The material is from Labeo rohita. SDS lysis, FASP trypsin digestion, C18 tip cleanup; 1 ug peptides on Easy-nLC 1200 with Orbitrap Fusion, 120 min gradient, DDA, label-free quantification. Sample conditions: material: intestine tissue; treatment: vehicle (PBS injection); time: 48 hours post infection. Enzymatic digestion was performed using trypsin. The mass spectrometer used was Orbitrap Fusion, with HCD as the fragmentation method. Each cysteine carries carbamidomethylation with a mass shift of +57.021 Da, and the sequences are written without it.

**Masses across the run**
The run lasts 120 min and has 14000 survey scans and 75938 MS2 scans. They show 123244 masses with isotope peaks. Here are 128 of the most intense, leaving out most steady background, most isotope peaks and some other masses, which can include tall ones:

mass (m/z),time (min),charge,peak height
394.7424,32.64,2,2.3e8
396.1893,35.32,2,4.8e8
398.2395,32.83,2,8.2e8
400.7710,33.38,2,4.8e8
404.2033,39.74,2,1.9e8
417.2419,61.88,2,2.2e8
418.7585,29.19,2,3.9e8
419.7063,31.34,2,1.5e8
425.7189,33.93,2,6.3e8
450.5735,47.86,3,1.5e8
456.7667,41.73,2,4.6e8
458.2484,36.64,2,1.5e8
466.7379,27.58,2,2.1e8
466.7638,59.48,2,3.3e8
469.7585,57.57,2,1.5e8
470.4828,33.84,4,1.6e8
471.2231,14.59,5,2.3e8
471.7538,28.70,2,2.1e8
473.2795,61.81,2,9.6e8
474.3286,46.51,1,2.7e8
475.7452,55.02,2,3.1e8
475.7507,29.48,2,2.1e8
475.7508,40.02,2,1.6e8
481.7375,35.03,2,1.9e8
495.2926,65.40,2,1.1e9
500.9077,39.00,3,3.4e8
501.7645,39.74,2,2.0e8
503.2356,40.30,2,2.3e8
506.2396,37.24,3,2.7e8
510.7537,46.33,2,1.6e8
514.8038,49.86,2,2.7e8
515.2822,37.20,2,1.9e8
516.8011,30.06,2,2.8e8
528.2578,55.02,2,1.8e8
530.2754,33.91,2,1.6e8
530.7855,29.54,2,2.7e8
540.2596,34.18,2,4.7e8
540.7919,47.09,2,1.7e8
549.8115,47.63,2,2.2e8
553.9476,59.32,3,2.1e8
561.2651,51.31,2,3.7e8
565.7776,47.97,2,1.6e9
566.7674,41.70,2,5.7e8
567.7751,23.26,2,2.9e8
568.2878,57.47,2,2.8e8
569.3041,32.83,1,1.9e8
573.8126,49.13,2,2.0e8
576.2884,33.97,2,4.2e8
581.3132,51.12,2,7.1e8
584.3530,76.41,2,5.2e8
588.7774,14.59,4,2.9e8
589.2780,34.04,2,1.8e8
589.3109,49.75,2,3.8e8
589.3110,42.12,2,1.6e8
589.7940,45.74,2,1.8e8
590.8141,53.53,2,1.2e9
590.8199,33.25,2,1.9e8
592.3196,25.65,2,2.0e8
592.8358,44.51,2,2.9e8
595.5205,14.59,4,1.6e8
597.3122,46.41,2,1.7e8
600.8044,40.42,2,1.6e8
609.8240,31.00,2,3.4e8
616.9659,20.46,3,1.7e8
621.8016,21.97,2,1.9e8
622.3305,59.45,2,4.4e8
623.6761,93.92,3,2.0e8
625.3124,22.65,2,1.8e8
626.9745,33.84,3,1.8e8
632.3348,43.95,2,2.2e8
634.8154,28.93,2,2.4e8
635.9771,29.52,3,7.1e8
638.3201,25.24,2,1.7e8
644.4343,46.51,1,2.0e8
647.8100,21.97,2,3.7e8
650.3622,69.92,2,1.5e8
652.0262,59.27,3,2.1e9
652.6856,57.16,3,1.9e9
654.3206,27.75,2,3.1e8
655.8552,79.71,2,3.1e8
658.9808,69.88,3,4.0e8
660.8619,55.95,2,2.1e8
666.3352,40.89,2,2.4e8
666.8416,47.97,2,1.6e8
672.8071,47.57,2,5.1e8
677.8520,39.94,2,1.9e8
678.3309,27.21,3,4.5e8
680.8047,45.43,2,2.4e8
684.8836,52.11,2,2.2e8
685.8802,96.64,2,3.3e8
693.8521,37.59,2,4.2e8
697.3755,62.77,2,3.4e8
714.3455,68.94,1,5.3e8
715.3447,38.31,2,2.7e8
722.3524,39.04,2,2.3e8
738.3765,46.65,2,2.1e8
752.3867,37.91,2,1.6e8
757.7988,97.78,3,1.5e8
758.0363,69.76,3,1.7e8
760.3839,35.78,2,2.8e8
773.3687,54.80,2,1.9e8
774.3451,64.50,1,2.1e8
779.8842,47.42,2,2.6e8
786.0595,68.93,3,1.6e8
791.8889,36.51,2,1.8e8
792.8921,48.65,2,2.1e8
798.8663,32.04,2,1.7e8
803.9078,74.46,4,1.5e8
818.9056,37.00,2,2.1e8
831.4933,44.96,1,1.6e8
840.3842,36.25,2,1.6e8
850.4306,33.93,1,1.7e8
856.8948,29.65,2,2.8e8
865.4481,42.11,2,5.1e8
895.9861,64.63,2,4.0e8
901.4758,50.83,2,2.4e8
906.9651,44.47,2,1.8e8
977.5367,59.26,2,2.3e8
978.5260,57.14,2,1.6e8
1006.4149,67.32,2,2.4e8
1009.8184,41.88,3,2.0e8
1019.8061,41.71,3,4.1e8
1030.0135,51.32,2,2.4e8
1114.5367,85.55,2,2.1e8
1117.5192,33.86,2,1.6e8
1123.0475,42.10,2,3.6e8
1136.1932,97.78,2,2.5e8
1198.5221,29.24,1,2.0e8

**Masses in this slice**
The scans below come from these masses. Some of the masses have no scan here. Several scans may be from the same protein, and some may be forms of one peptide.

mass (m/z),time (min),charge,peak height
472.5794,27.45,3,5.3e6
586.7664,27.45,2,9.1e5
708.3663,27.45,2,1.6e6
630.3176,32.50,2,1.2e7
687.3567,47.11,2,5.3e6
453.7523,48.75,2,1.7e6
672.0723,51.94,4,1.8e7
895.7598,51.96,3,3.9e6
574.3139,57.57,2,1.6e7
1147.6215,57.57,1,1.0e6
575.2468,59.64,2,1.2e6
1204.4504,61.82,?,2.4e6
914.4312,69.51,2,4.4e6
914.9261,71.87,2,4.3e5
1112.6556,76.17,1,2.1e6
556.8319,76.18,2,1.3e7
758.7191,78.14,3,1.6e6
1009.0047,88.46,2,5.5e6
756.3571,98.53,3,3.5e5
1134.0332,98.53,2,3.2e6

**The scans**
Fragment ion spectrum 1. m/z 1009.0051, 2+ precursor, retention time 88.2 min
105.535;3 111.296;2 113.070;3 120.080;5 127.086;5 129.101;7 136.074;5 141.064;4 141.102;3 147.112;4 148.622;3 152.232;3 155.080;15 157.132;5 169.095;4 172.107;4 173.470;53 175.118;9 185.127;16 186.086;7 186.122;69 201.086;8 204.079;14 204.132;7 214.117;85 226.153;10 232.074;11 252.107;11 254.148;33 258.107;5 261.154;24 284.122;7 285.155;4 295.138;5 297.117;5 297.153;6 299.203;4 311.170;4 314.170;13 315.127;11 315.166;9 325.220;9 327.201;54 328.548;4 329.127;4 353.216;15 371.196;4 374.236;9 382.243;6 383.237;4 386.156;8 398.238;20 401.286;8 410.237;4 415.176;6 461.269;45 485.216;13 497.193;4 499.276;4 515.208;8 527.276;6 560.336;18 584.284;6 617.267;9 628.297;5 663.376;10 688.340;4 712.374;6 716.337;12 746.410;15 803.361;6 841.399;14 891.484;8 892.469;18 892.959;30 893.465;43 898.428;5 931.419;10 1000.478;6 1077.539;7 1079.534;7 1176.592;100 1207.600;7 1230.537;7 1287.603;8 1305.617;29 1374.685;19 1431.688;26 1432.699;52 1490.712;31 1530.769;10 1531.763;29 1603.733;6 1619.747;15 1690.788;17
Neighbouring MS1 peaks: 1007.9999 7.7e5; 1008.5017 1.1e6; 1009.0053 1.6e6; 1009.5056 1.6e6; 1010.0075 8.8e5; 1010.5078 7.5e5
Ranking:
- NVIAEGQEPADFWVSLGGK	0.99
Protein: Villin-1 (ROHU_036546, A0A498N8P2)
Annotation: 120.080 -> immonium F | 129.101 -> y1-H2O | 141.102 -> internal-PA-CO | 147.112 -> y1 | 157.132 -> internal-IA-CO | 169.095 -> internal-PA | 185.127 -> internal-IA | 186.086 -> internal-GQ | 186.122 -> a2 | 201.086 -> internal-AE | 204.132 -> y2 | 214.117 -> b2 | 258.107 -> internal-QE | 261.154 -> y3 | 284.122 -> internal-PAD | 297.117 -> internal-EGQ-H2O | 299.203 -> a3 | 314.170 -> internal-IAE | 315.127 -> internal-EGQ | 315.166 -> internal-SLGG | 327.201 -> b3 | 374.236 -> y4 | 398.238 -> b4 | 461.269 -> y5 | 527.276 -> b5 | 560.336 -> y6 | 617.267 -> internal-PADFW | 716.337 -> internal-PADFWV | 746.410 -> y7 | 841.399 -> b8 | 1000.478 -> parent-NH3 2+ | 1079.534 -> y10 | 1176.592 -> y11 | 1305.617 -> y12 | 1490.712 -> y14 | 1619.747 -> y15 | 1690.788 -> y16
Further peaks fit a co-eluting peptide: CAPGVVGPAEADIDFDIIR, charge 2, m/z 1008.00; its peaks: 175.118 -> y1 | 232.074 -> b2 | 329.127 -> b3 | 401.286 -> y3 | 485.216 -> b5 | 584.284 -> b6 | 663.376 -> y5 | 891.484 -> y7 | 1374.685 -> y12 | 1530.769 -> y14

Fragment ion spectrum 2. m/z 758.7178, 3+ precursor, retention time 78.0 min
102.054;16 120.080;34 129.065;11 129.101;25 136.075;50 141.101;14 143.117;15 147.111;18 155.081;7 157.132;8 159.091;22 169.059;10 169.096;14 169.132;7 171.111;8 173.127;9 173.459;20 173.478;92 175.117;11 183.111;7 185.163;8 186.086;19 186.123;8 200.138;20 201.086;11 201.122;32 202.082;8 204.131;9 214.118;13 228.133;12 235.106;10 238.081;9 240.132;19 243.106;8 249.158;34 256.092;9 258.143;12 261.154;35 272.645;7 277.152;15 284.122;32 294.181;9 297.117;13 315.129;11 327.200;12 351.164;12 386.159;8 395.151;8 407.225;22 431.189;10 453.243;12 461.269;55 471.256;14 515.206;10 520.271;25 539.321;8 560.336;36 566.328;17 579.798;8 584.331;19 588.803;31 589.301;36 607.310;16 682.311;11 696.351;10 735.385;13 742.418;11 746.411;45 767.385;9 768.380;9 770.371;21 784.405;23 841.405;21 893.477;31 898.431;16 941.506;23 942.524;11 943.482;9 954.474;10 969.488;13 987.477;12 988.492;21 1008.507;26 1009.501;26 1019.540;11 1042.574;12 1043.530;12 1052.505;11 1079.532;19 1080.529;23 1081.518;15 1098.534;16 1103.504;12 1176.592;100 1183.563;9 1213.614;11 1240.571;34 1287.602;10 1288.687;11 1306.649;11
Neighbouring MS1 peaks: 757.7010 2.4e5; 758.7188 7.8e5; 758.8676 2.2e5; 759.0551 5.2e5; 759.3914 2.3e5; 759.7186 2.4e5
Against scan 1, the neutral mass is about 257.14 Da heavier. The peaks in common include that scan's y1, y2, y3, y5, y6, y7, y10 and y11. Moved by the same mass: scan 1's b2 to 471.256 (b4 here), b3 to 584.331 (b5 here), b5 to 784.405 (b7 here), b8 to 1098.534 (b10 here).
Ranking:
- EKNVIAEGQEPADFWVSLGGK	0.99
Protein: Villin-1 (ROHU_036546, A0A498N8P2)
Annotation: 102.054 -> a1 | 120.080 -> immonium F | 129.101 -> y1-H2O | 141.101 -> internal-PA-CO | 143.117 -> internal-LG-CO | 147.111 -> y1 | 159.091 -> immonium W | 169.096 -> internal-PA | 171.111 -> internal-LG | 173.127 -> internal-SL-CO | 183.111 -> internal-SL-H2O | 186.086 -> internal-GQ | 186.123 -> y2-H2O | 201.086 -> internal-AE | 201.122 -> internal-SL | 204.131 -> y2 | 214.118 -> internal-NV | 228.133 -> internal-LGG | 240.132 -> b2-H2O | 258.143 -> b2 | 261.154 -> y3 | 284.122 -> internal-PAD | 297.117 -> internal-EGQ-H2O | 315.129 -> internal-EGQ | 327.200 -> internal-NVI | 431.189 -> internal-PADF | 453.243 -> b4-H2O | 461.269 -> y5 | 471.256 -> b4 | 560.336 -> y6 | 566.328 -> b5-H2O | 579.798 -> y11-H2O 2+ | 584.331 -> b5 | 588.803 -> y11 2+ | 589.301 -> b11-H2O 2+ | 682.311 -> b13-H2O 2+ | 746.411 -> y7 | 767.385 -> b7-NH3 | 784.405 -> b7 | 893.477 -> y8 | 898.431 -> b16-H2O 2+ | 969.488 -> b9 | 1008.507 -> y9 | 1009.501 -> y9 iso1 | 1079.532 -> y10 | 1080.529 -> b10-H2O | 1081.518 -> b10-NH3 | 1098.534 -> b10 | 1176.592 -> y11 | 1287.602 -> y12-H2O

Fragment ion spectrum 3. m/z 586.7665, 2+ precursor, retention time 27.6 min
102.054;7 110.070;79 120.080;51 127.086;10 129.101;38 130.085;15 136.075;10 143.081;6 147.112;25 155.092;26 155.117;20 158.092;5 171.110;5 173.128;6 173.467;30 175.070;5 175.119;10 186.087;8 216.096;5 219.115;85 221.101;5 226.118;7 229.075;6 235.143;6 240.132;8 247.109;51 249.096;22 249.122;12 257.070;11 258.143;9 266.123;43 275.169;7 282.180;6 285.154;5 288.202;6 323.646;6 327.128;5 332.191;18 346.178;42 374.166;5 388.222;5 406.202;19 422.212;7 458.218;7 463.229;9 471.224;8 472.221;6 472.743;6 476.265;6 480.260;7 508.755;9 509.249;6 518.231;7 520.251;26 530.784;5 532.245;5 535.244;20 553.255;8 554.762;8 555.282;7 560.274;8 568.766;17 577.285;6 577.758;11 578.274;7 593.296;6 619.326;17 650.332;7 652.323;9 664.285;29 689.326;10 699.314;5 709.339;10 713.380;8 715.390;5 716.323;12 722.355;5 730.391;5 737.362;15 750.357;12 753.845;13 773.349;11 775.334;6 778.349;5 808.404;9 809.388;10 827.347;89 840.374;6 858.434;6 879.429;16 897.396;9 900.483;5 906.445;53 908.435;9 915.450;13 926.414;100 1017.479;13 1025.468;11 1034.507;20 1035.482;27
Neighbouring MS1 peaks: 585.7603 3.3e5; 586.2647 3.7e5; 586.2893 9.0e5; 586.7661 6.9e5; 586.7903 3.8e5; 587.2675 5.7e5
Ranking:
- M(+15.99)VVYEEGSSR	0.99
Protein: Villin-1 (ROHU_036546, A0A498N8P2)
Annotation: 102.054 -> immonium E | 136.075 -> immonium Y | 158.092 -> y1-NH3 | 175.119 -> y1 | 219.115 -> a2 | 247.109 -> b2 | 282.180 -> b3-CH4SO | 346.178 -> b3 | 406.202 -> y4 | 535.244 -> y5 | 554.762 -> parent-CH4SO 2+ | 577.758 -> parent-H2O 2+ | 664.285 -> y6 | 827.347 -> y7 | 926.414 -> y8

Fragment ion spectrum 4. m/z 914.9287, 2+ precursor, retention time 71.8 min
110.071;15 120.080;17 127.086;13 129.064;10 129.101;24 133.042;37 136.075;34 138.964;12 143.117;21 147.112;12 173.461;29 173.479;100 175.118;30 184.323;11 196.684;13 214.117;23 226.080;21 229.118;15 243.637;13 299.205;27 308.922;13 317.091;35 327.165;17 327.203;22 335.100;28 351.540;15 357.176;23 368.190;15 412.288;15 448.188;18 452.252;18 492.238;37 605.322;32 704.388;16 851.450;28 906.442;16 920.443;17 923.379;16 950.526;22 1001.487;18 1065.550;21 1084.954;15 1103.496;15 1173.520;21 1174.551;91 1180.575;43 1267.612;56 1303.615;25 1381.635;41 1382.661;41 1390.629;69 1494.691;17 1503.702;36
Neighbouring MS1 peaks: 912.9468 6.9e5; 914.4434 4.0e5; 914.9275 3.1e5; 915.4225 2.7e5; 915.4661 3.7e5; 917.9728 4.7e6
Ranking:
- SSCLNSN(+0.98)DVFVLSTER	0.90
Protein: Villin-1 (ROHU_036546, A0A498N8P2)
Annotation: 120.080 -> immonium F | 133.042 -> immonium C(cam) | 175.118 -> y1 | 317.091 -> b3-H2O | 335.100 -> b3 | 448.188 -> b4 | 492.238 -> y4 | 605.322 -> y5 | 704.388 -> y6 | 851.450 -> y7 | 950.526 -> y8 | 1065.550 -> y9 | 1180.575 -> y10 | 1267.612 -> y11

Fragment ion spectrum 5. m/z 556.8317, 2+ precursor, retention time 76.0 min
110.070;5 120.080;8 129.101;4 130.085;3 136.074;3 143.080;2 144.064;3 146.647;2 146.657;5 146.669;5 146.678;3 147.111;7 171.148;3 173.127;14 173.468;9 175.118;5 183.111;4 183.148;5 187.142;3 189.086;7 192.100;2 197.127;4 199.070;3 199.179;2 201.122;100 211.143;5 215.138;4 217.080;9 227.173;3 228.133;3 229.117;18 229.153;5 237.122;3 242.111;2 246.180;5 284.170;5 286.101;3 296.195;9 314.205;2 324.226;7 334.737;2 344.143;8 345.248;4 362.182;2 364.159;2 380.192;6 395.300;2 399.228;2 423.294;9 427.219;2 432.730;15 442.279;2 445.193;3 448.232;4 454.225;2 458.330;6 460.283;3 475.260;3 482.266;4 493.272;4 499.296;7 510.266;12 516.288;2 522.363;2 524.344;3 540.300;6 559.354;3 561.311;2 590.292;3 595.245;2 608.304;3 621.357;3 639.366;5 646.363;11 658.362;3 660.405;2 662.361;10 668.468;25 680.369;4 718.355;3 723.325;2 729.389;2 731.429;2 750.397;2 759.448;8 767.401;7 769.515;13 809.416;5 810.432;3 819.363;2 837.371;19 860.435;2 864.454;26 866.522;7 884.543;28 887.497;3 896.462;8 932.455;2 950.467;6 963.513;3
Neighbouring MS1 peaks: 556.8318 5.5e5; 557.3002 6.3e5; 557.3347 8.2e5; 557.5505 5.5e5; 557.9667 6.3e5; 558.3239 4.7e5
Ranking:
- DLDTPILVVK	0.99
Protein: Villin-1 (ROHU_036546, A0A498N8P2)
Annotation: 129.101 -> y1-H2O | 130.085 -> y1-NH3 | 147.111 -> y1 | 201.122 -> a2 | 229.117 -> b2 | 229.153 -> y2-NH3 | 246.180 -> y2 | 324.226 -> internal-PIL | 334.737 -> y6 2+ | 344.143 -> b3 | 345.248 -> y3 | 423.294 -> internal-PILV | 427.219 -> internal-LDTP | 445.193 -> b4 | 458.330 -> y4 | 522.363 -> internal-PILVV | 668.468 -> y6 | 750.397 -> b7-H2O | 769.515 -> y7 | 866.522 -> y8-H2O | 884.543 -> y8

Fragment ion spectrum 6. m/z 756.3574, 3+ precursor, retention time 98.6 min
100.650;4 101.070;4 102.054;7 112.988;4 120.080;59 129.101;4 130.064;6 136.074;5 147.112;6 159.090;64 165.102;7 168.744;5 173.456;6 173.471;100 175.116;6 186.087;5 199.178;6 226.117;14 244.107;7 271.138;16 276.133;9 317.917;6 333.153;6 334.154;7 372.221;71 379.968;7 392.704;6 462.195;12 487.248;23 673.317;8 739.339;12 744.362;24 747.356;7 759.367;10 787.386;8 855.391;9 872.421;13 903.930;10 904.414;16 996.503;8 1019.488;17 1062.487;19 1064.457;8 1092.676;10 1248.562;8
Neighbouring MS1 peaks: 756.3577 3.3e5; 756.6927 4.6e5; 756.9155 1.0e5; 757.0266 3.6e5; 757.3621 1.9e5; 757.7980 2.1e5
Ranking:
- QGFEPPTFTGWFQAWDPQK	0.99
Protein: Villin-1 (ROHU_036546, A0A498N8P2)
Annotation: 101.070 -> a1 | 102.054 -> immonium E | 120.080 -> immonium F | 129.101 -> y1-H2O | 147.112 -> y1 | 159.090 -> immonium W | 186.087 -> b2 | 226.117 -> internal-PQ | 244.107 -> internal-GW | 276.133 -> internal-FQ | 333.153 -> b3 | 334.154 -> internal-WF | 372.221 -> y3 | 462.195 -> b4 | 487.248 -> y4 | 739.339 -> b7-H2O | 744.362 -> y6 | 855.391 -> y7-NH3 | 872.421 -> y7 | 904.414 -> b8 | 1019.488 -> y8 | 1062.487 -> b10 | 1248.562 -> b11

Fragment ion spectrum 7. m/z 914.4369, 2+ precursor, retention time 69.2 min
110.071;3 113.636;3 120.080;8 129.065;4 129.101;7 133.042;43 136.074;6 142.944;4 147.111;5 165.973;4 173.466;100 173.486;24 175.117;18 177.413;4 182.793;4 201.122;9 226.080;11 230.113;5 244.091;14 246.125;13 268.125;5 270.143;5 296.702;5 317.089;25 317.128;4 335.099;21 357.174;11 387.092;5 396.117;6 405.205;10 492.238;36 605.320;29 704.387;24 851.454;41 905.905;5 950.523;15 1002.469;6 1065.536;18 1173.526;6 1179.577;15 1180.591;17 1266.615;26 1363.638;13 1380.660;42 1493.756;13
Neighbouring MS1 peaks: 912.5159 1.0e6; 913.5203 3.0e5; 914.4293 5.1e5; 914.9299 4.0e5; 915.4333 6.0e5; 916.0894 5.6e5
Against scan 4, the neutral mass is about 0.98 Da lighter. Recurring here: that scan's b3, y1, y4, y5, y6, y7, y8 and y9. Moved by the same mass: that scan's y10 to 1179.577, y11 to 1266.615.
Ranking:
- SSCLNSNDVFVLSTER	0.90
Protein: Villin-1 (ROHU_036546, A0A498N8P2)
Annotation: 120.080 -> immonium F | 133.042 -> immonium C(cam) | 175.117 -> y1 | 201.122 -> internal-LS | 317.089 -> b3-H2O | 335.099 -> b3 | 405.205 -> y3 | 492.238 -> y4 | 605.320 -> y5 | 704.387 -> y6 | 851.454 -> y7 | 905.905 -> parent-NH3 2+ | 950.523 -> y8 | 1065.536 -> y9 | 1179.577 -> y10 | 1266.615 -> y11 | 1363.638 -> y12-NH3 | 1380.660 -> y12 | 1493.756 -> y13

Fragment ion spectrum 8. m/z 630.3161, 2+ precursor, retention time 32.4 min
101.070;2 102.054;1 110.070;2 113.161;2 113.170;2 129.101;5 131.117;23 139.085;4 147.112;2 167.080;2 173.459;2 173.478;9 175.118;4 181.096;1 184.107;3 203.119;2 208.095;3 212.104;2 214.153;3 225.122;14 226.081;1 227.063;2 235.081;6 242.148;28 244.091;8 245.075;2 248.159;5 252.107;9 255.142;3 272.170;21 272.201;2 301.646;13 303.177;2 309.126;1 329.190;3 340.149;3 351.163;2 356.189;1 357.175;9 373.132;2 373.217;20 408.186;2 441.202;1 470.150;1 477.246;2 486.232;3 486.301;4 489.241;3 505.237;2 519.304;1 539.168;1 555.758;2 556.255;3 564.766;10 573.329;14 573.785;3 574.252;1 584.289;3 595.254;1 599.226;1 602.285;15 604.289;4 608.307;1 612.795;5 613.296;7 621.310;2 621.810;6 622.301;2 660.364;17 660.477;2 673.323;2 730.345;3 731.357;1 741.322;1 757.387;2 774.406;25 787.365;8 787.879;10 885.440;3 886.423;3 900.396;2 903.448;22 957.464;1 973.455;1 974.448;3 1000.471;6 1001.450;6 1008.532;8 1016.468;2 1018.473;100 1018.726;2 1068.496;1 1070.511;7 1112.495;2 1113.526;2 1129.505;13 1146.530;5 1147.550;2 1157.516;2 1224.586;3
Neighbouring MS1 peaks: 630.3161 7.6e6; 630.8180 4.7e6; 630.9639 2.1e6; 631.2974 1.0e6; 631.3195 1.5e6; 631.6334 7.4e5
Ranking:
- LQDENSSITPR	0.99
Protein: Villin-1 (ROHU_036546, A0A498N8P2)
Annotation: 101.070 -> immonium Q | 102.054 -> immonium E | 175.118 -> y1 | 214.153 -> a2 | 225.122 -> b2-NH3 | 227.063 -> internal-DE-H2O | 242.148 -> b2 | 244.091 -> internal-QD | 245.075 -> internal-DE | 255.142 -> y2-NH3 | 272.170 -> y2 | 340.149 -> b3-NH3 | 356.189 -> y3-NH3 | 357.175 -> b3 | 373.132 -> internal-QDE | 373.217 -> y3 | 486.301 -> y4 | 564.766 -> y10-H2O 2+ | 573.329 -> y5 | 621.310 -> parent-H2O 2+ | 660.364 -> y6 | 757.387 -> y7-NH3 | 774.406 -> y7 | 885.440 -> y8-H2O | 886.423 -> y8-NH3 | 903.448 -> y8 | 1000.471 -> y9-H2O | 1001.450 -> y9-NH3 | 1018.473 -> y9 | 1129.505 -> y10-NH3 | 1146.530 -> y10

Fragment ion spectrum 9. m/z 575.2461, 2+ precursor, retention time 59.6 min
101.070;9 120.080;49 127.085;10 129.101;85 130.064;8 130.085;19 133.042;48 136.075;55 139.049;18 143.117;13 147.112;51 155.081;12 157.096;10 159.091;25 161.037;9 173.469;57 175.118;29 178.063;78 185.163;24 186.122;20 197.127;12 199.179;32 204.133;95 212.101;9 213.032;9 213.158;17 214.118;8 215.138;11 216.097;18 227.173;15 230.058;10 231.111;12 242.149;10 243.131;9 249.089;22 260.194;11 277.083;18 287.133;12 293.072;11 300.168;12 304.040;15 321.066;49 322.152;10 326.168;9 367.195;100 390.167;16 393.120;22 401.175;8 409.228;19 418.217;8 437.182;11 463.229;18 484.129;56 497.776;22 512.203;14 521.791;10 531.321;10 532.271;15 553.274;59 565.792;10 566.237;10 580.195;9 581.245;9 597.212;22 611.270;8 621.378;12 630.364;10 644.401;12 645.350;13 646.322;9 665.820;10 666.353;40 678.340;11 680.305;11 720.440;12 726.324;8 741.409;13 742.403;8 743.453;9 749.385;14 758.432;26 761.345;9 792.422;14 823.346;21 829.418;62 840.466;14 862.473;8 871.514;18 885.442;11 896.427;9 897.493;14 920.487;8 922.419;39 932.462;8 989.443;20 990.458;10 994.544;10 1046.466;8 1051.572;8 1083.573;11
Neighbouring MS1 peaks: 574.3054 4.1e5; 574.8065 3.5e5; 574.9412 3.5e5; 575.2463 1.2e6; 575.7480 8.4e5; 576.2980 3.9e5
Ranking:
- CCYLWYGK	0.99
Protein: Villin-1 (ROHU_036546, A0A498N8P2)
Annotation: 129.101 -> y1-H2O | 130.085 -> y1-NH3 | 133.042 -> a1 | 136.075 -> immonium Y | 147.112 -> y1 | 159.091 -> immonium W | 186.122 -> y2-H2O | 204.133 -> y2 | 293.072 -> a2 | 321.066 -> b2 | 367.195 -> y3 | 437.182 -> internal-CYL | 463.229 -> internal-YLW | 484.129 -> b3 | 553.274 -> y4 | 566.237 -> parent-H2O 2+ | 597.212 -> b4 | 666.353 -> y5 | 829.418 -> y6 | 989.443 -> y7

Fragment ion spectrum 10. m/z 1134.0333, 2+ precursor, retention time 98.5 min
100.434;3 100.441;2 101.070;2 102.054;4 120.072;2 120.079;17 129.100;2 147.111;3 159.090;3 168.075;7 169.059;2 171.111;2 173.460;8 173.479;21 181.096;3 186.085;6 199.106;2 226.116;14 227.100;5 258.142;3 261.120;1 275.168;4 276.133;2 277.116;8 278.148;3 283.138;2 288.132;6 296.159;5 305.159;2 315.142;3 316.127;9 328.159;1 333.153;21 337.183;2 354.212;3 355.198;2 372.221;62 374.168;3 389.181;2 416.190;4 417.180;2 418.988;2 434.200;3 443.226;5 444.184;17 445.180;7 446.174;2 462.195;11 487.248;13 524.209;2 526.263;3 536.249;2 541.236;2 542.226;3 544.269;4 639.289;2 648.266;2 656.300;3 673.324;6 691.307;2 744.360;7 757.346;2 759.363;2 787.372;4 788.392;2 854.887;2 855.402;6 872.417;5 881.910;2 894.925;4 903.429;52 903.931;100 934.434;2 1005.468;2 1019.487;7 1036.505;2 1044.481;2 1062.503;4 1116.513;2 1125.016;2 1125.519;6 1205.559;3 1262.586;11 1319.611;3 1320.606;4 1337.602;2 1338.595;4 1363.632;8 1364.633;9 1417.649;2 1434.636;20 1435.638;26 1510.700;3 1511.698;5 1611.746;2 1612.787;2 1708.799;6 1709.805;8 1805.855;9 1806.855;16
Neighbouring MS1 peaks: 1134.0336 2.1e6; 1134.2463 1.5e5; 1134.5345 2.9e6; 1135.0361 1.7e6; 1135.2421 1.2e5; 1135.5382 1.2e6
Same neutral mass as scan 6, at another charge and at about the same time. Shared peaks include that scan's b3, b4, y1, y3, y4, y6, y7 and y8.
Ranking:
- QGFEPPTFTGWFQAWDPQK	0.99
Protein: Villin-1 (ROHU_036546, A0A498N8P2)
Annotation: 101.070 -> a1 | 102.054 -> immonium E | 120.079 -> immonium F | 129.100 -> y1-H2O | 147.111 -> y1 | 159.090 -> immonium W | 168.075 -> b2-H2O | 169.059 -> b2-NH3 | 171.111 -> internal-PT-CO | 181.096 -> internal-PT-H2O | 186.085 -> b2 | 199.106 -> internal-PT | 226.116 -> internal-PQ | 227.100 -> internal-EP | 258.142 -> y2-NH3 | 275.168 -> y2 | 276.133 -> internal-FQ | 277.116 -> internal-FE | 278.148 -> internal-PPT-H2O | 296.159 -> internal-PPT | 305.159 -> a3 | 315.142 -> b3-H2O | 316.127 -> b3-NH3 | 333.153 -> b3 | 354.212 -> y3-H2O | 355.198 -> y3-NH3 | 372.221 -> y3 | 374.168 -> internal-FEP | 434.200 -> a4 | 443.226 -> internal-PPTF | 444.184 -> b4-H2O | 462.195 -> b4 | 487.248 -> y4 | 541.236 -> b5-H2O | 542.226 -> b5-NH3 | 544.269 -> internal-PPTFT | 656.300 -> b6 | 673.324 -> y5 | 744.360 -> y6 | 757.346 -> b7 | 872.417 -> y7 | 903.429 -> y15 2+ | 903.931 -> y15 2+ iso1 | 1005.468 -> b9 | 1019.487 -> y8 | 1044.481 -> b10-H2O | 1125.016 -> parent-H2O 2+ | 1125.519 -> parent-NH3 2+ | 1205.559 -> y9 | 1262.586 -> y10 | 1363.632 -> y11 | 1364.633 -> y11 iso1 | 1510.700 -> y12 | 1511.698 -> y12 iso1 | 1611.746 -> y13 | 1708.799 -> y14 | 1709.805 -> y14 iso1 | 1805.855 -> y15 | 1806.855 -> y15 iso1

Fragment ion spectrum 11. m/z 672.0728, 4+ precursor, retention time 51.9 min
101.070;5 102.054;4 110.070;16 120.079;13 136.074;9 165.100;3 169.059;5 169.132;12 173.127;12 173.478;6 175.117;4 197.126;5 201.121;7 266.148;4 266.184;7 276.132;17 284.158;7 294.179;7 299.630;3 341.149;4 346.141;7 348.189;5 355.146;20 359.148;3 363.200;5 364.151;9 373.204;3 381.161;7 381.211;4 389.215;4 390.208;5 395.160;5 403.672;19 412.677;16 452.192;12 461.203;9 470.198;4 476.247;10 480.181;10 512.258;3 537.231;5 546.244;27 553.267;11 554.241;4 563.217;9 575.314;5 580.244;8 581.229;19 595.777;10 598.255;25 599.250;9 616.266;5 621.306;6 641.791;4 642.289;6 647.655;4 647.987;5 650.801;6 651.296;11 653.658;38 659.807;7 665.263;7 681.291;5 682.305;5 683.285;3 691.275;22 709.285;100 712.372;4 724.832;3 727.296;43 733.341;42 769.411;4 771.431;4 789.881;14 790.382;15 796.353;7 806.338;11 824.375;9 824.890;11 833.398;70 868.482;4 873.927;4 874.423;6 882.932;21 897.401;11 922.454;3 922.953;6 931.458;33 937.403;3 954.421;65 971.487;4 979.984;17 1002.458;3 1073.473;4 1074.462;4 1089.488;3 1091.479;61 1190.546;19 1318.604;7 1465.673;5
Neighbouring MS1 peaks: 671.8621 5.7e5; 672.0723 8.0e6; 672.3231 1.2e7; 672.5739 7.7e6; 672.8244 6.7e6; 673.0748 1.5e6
Ranking:
- EGSSHTQPPVSLFQVHGTNEYNTR	0.99
Protein: Villin-1 (ROHU_036546, A0A498N8P2)
Annotation: 101.070 -> immonium Q | 102.054 -> a1 | 110.070 -> immonium H | 120.079 -> immonium F | 136.074 -> immonium Y | 169.059 -> b2-H2O | 169.132 -> internal-PV-CO | 173.127 -> internal-SL-CO | 175.117 -> y1 | 197.126 -> internal-PV | 201.121 -> internal-SL | 266.148 -> internal-PVS-H2O | 276.132 -> internal-FQ | 284.158 -> internal-PVS | 294.179 -> internal-PPV | 348.189 -> internal-SLF | 355.146 -> b7-H2O 2+ | 364.151 -> b7 2+ | 381.211 -> internal-PPVS | 389.215 -> internal-LFQ | 390.208 -> y3 | 403.672 -> b8-H2O 2+ | 412.677 -> b8 2+ | 461.203 -> b9 2+ | 476.247 -> internal-SLFQ | 480.181 -> b5-H2O | 512.258 -> internal-FQVH | 546.244 -> y9 2+ | 553.267 -> y4 | 581.229 -> b6-H2O | 595.777 -> y10 2+ | 621.306 -> y16 3+ | 650.801 -> y11-H2O 2+ | 651.296 -> y11-NH3 2+ | 653.658 -> y17 3+ | 659.807 -> y11 2+ | 682.305 -> y5 | 709.285 -> b7-H2O | 724.832 -> y12-NH3 2+ | 727.296 -> b7 | 733.341 -> y12 2+ | 789.881 -> y13 2+ | 790.382 -> y13 2+ iso1 | 796.353 -> y6 | 806.338 -> b8-H2O | 824.890 -> y14-NH3 2+ | 833.398 -> y14 2+ | 873.927 -> y15-H2O 2+ | 874.423 -> y15-NH3 2+ | 882.932 -> y15 2+ | 897.401 -> y7 | 922.454 -> y16-H2O 2+ | 922.953 -> y16-NH3 2+ | 931.458 -> y16 2+ | 937.403 -> y8-NH3 | 954.421 -> y8 | 979.984 -> y17 2+ | 1002.458 -> b10-H2O | 1073.473 -> y9-H2O | 1074.462 -> y9-NH3 | 1089.488 -> b11-H2O | 1091.479 -> y9 | 1190.546 -> y10 | 1318.604 -> y11 | 1465.673 -> y12

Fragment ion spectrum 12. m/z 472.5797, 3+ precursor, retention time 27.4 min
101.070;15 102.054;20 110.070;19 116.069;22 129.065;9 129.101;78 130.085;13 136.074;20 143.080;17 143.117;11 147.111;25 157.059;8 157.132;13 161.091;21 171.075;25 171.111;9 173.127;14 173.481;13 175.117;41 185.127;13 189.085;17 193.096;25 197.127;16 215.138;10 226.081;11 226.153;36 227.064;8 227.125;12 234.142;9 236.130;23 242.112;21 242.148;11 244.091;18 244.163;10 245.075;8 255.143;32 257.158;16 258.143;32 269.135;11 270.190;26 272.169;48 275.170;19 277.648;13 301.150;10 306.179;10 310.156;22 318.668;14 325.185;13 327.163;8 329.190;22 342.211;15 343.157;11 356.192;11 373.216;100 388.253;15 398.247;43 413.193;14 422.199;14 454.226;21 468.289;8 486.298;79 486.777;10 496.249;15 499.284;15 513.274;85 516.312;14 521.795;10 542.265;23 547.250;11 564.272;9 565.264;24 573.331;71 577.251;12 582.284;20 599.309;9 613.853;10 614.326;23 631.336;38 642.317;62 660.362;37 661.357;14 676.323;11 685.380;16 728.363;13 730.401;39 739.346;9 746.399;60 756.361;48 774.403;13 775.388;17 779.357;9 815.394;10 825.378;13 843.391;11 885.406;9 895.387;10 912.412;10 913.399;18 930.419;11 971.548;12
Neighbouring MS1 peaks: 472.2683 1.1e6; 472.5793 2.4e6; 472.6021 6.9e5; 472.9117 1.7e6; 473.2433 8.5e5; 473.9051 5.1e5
Compared with scan 8, this peptide measures about 156.10 Da heavier. Shared peaks include scan 8's y1, y2, y3, y4, y5, y6 and y7. Shifted by that mass: scan 8's b2 to 398.247 (b3 here), b3 to 513.274 (b4 here).
Ranking:
- RLQDENSSITPR	0.99
Protein: Villin-1 (ROHU_036546, A0A498N8P2)
Annotation: 101.070 -> immonium Q | 102.054 -> immonium E | 175.117 -> y1 | 197.127 -> internal-IT-H2O | 215.138 -> internal-IT | 227.064 -> internal-DE-H2O | 242.148 -> internal-LQ | 244.091 -> internal-QD | 245.075 -> internal-DE | 255.143 -> y2-NH3 | 270.190 -> b2 | 272.169 -> y2 | 356.192 -> y3-NH3 | 373.216 -> y3 | 398.247 -> b3 | 413.193 -> b7-H2O 2+ | 422.199 -> b7 2+ | 468.289 -> y4-H2O | 486.298 -> y4 | 496.249 -> b4-NH3 | 513.274 -> b4 | 573.331 -> y5 | 642.317 -> b5 | 660.362 -> y6 | 728.363 -> a6 | 756.361 -> b6 | 774.403 -> y7 | 815.394 -> a7 | 825.378 -> b7-H2O | 843.391 -> b7 | 912.412 -> b8-H2O | 913.399 -> b8-NH3 | 930.419 -> b8

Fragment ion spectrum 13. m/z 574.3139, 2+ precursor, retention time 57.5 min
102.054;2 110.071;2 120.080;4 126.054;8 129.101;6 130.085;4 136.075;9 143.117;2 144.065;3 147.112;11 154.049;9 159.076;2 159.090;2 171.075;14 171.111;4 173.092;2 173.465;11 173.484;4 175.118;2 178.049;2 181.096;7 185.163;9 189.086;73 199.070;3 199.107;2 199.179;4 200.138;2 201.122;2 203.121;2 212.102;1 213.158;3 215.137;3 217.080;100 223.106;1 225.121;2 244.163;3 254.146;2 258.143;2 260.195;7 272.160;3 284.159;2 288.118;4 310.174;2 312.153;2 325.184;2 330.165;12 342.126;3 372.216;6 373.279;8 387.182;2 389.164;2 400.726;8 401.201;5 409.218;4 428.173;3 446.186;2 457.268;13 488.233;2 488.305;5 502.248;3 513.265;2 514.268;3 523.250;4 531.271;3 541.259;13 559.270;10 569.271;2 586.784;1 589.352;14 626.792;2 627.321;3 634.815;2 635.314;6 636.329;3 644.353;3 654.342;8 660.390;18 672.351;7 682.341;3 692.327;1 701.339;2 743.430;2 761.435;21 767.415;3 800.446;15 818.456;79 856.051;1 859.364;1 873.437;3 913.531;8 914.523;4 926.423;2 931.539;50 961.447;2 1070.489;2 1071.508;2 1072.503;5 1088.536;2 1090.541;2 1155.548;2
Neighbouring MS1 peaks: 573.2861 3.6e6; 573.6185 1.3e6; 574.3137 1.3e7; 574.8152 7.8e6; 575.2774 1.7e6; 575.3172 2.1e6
Ranking:
- SELGTATDLIK	0.99
Protein: Villin-1 (ROHU_036546, A0A498N8P2)
Annotation: 102.054 -> immonium E | 129.101 -> y1-H2O | 130.085 -> y1-NH3 | 143.117 -> internal-LG-CO | 147.112 -> y1 | 159.076 -> internal-GT | 171.111 -> internal-LG | 173.092 -> internal-TA | 189.086 -> a2 | 199.070 -> b2-H2O | 217.080 -> b2 | 254.146 -> internal-LGT-H2O | 260.195 -> y2 | 272.160 -> internal-LGT | 288.118 -> internal-ATD | 312.153 -> b3-H2O | 330.165 -> b3 | 372.216 -> y7-H2O 2+ | 373.279 -> y3 | 387.182 -> b4 | 389.164 -> internal-TATD | 400.726 -> y8-H2O 2+ | 401.201 -> internal-ELGT | 457.268 -> y9-H2O 2+ | 488.233 -> b5 | 488.305 -> y4 | 531.271 -> a6 | 541.259 -> b6-H2O | 559.270 -> b6 | 589.352 -> y5 | 660.390 -> y6 | 743.430 -> y7-H2O | 761.435 -> y7 | 800.446 -> y8-H2O | 818.456 -> y8 | 913.531 -> y9-H2O | 931.539 -> y9

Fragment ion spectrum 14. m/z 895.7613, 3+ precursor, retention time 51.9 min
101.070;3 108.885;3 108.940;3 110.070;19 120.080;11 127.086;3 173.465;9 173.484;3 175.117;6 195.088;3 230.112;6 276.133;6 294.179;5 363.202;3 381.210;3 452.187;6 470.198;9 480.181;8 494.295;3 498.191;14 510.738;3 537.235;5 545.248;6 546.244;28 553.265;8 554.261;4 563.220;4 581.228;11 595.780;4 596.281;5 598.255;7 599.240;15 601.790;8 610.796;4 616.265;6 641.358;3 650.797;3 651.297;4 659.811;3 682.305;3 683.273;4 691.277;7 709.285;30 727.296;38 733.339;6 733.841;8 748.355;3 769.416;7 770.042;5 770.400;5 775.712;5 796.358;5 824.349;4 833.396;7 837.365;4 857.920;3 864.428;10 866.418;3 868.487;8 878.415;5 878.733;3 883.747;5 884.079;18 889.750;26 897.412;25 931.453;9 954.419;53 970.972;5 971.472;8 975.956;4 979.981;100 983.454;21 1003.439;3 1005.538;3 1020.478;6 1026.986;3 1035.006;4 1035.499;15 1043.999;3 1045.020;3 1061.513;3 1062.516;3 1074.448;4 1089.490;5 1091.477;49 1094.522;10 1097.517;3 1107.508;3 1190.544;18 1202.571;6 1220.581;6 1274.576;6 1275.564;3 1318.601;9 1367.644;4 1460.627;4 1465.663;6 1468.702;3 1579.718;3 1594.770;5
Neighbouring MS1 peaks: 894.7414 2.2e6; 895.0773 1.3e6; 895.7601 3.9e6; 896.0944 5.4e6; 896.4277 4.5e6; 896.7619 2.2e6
The same neutral mass as scan 11, at another charge and at about the same time. Shared peaks include scan 11's y10 2+, y11, y11 2+, y12, y12 2+, y14 2+, y16 2+ and y17 2+.
Ranking:
- EGSSHTQPPVSLFQVHGTNEYNTR	0.99
Protein: Villin-1 (ROHU_036546, A0A498N8P2)
Annotation: 101.070 -> immonium Q | 110.070 -> immonium H | 120.080 -> immonium F | 175.117 -> y1 | 195.088 -> internal-HG | 230.112 -> internal-TQ | 276.133 -> internal-FQ | 294.179 -> internal-PPV | 381.210 -> internal-PPVS | 470.198 -> a5 | 480.181 -> b5-H2O | 494.295 -> internal-PPVSL | 498.191 -> b5 | 510.738 -> b10 2+ | 537.235 -> y9-H2O 2+ | 545.248 -> b11-H2O 2+ | 546.244 -> y9 2+ | 553.265 -> y4 | 554.261 -> b11 2+ | 581.228 -> b6-H2O | 595.780 -> y10 2+ | 596.281 -> y10 2+ iso1 | 599.240 -> b6 | 601.790 -> b12-H2O 2+ | 610.796 -> b12 2+ | 641.358 -> internal-PPVSLF | 650.797 -> y11-H2O 2+ | 651.297 -> y11-NH3 2+ | 659.811 -> y11 2+ | 682.305 -> y5 | 709.285 -> b7-H2O | 727.296 -> b7 | 733.339 -> y12 2+ | 733.841 -> y12 2+ iso1 | 748.355 -> b14 2+ | 796.358 -> y6 | 824.349 -> b8 | 833.396 -> y14 2+ | 857.920 -> b16-NH3 2+ | 866.418 -> b16 2+ | 889.750 -> parent-H2O 3+ | 897.412 -> y7 | 931.453 -> y16 2+ | 954.419 -> y8 | 970.972 -> y17-H2O 2+ | 971.472 -> y17-NH3 2+ | 979.981 -> y17 2+ | 1003.439 -> b10-NH3 | 1020.478 -> b10 | 1035.006 -> y18-H2O 2+ | 1035.499 -> y18-NH3 2+ | 1043.999 -> y18 2+ | 1074.448 -> y9-NH3 | 1089.490 -> b11-H2O | 1091.477 -> y9 | 1094.522 -> y19 2+ | 1107.508 -> b11 | 1190.544 -> y10 | 1202.571 -> b12-H2O | 1220.581 -> b12 | 1318.601 -> y11 | 1367.644 -> b13 | 1465.663 -> y12 | 1594.770 -> b15

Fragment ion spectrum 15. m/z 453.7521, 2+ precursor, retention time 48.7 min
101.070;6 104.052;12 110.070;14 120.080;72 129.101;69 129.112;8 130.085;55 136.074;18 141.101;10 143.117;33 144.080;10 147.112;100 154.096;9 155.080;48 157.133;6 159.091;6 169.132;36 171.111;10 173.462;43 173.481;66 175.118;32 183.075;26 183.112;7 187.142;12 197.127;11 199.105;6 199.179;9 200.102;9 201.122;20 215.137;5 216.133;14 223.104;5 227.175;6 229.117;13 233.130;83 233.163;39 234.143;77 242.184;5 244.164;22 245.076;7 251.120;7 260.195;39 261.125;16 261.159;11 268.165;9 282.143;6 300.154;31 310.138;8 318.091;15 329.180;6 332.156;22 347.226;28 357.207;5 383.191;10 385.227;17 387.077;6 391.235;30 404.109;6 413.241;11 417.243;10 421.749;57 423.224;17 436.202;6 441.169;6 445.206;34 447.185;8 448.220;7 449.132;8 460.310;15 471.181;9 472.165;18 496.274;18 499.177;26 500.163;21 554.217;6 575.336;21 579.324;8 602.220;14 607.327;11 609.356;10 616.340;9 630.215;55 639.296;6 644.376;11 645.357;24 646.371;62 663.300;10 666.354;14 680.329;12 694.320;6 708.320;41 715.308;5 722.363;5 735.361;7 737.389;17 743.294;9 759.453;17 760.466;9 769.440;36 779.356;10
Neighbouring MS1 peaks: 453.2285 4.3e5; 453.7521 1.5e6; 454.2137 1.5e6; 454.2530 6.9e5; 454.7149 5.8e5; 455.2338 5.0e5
Ranking:
- M(+15.99)LADIISK	0.99
Protein: Villin-1 (ROHU_036546, A0A498N8P2)
Annotation: 104.052 -> immonium M | 129.101 -> y1-H2O | 130.085 -> y1-NH3 | 147.112 -> y1 | 197.127 -> b2-CH4SO | 216.133 -> y2-H2O | 233.130 -> a2 | 234.143 -> y2 | 261.125 -> b2 | 268.165 -> b3-CH4SO | 300.154 -> internal-LAD | 347.226 -> y3 | 383.191 -> b4-CH4SO | 421.749 -> parent-CH4SO 2+ | 447.185 -> b4 | 460.310 -> y4 | 496.274 -> b5-CH4SO | 575.336 -> y5 | 609.356 -> b6-CH4SO | 646.371 -> y6 | 759.453 -> y7

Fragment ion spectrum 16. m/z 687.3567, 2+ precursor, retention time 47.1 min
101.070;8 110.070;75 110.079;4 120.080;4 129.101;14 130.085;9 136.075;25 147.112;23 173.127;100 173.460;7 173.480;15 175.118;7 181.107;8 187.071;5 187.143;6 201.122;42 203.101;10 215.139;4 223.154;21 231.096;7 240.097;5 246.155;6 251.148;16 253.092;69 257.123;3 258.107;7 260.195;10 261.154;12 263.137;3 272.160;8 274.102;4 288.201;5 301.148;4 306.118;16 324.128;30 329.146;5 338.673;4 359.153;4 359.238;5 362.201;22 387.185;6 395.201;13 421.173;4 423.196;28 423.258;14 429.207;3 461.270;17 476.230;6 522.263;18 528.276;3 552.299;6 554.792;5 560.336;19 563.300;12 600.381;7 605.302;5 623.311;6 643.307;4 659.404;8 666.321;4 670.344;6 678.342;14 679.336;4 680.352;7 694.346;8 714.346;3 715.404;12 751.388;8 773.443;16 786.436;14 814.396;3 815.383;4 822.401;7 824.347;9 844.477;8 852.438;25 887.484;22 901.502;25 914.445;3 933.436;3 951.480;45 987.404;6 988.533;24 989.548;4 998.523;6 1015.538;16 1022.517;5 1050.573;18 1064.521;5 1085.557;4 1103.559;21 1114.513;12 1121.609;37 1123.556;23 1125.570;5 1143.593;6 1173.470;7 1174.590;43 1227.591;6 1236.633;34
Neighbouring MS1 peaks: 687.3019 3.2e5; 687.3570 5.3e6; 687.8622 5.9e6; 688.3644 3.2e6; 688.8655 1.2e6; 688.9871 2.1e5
Ranking:
- HDAVVTAQEYLK	0.99
Protein: Villin-1 (ROHU_036546, A0A498N8P2)
Annotation: 101.070 -> immonium Q | 110.070 -> immonium H | 129.101 -> y1-H2O | 130.085 -> y1-NH3 | 136.075 -> immonium Y | 147.112 -> y1 | 253.092 -> b2 | 260.195 -> y2 | 301.148 -> internal-TAQ | 306.118 -> b3-H2O | 324.128 -> b3 | 329.146 -> internal-AQE | 338.673 -> b7-H2O 2+ | 395.201 -> a4 | 423.196 -> b4 | 423.258 -> y3 | 476.230 -> b9 2+ | 522.263 -> b5 | 552.299 -> y4 | 605.302 -> b6-H2O | 623.311 -> b6 | 678.342 -> parent-H2O 2+ | 680.352 -> y5 | 694.346 -> b7 | 751.388 -> y6 | 822.401 -> b8 | 852.438 -> y7 | 933.436 -> b9-H2O | 1050.573 -> y9 | 1114.513 -> b10 | 1121.609 -> y10 | 1227.591 -> b11 | 1236.633 -> y11
Further peaks fit a co-eluting peptide: SIADSGANVVVTGGK, charge 2, m/z 687.86; its peaks: 201.122 -> b2 | 261.154 -> y3 | 272.160 -> b3 | 362.201 -> y4 | 387.185 -> b4 | 461.270 -> y5 | 560.336 -> y6 | 659.404 -> y7 | 773.443 -> y8 | 815.383 -> b9 | 844.477 -> y9 | 901.502 -> y10 | 914.445 -> b10 | 988.533 -> y11 | 1103.559 -> y12 | 1174.590 -> y13

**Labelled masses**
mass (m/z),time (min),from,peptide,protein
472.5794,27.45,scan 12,RLQDENSSITPR,Villin-1 (A0A498N8P2)
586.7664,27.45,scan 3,M(+15.99)VVYEEGSSR,Villin-1 (A0A498N8P2)
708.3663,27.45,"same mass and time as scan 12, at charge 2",RLQDENSSITPR,Villin-1 (A0A498N8P2)
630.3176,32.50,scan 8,LQDENSSITPR,Villin-1 (A0A498N8P2)
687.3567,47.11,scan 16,HDAVVTAQEYLK,Villin-1 (A0A498N8P2)
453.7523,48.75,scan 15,M(+15.99)LADIISK,Villin-1 (A0A498N8P2)
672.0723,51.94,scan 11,EGSSHTQPPVSLFQVHGTNEYNTR,Villin-1 (A0A498N8P2)
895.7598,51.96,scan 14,EGSSHTQPPVSLFQVHGTNEYNTR,Villin-1 (A0A498N8P2)
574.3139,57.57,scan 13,SELGTATDLIK,Villin-1 (A0A498N8P2)
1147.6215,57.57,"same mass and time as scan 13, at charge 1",SELGTATDLIK,Villin-1 (A0A498N8P2)
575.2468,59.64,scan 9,CCYLWYGK,Villin-1 (A0A498N8P2)
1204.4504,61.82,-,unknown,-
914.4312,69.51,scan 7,SSCLNSNDVFVLSTER,Villin-1 (A0A498N8P2)
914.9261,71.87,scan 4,SSCLNSN(+0.98)DVFVLSTER,Villin-1 (A0A498N8P2)
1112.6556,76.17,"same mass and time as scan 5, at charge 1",DLDTPILVVK,Villin-1 (A0A498N8P2)
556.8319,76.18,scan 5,DLDTPILVVK,Villin-1 (A0A498N8P2)
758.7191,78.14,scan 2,EKNVIAEGQEPADFWVSLGGK,Villin-1 (A0A498N8P2)
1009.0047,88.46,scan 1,NVIAEGQEPADFWVSLGGK,Villin-1 (A0A498N8P2)
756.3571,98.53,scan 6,QGFEPPTFTGWFQAWDPQK,Villin-1 (A0A498N8P2)
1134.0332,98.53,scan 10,QGFEPPTFTGWFQAWDPQK,Villin-1 (A0A498N8P2)

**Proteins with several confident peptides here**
- Scans 1, 2, 3, 4, 5, 6, 7, 8, 9, 10, 11, 12, 13, 14, 15 and 16: 13 peptides of Villin-1 (ROHU_036546, A0A498N8P2). These scans cover residues 1138-1171, 1179-1202, 1214-1221, 1223-1243, 1251-1262, 1314-1325, 1332-1360 and 1372-1382 of its 1477 residues.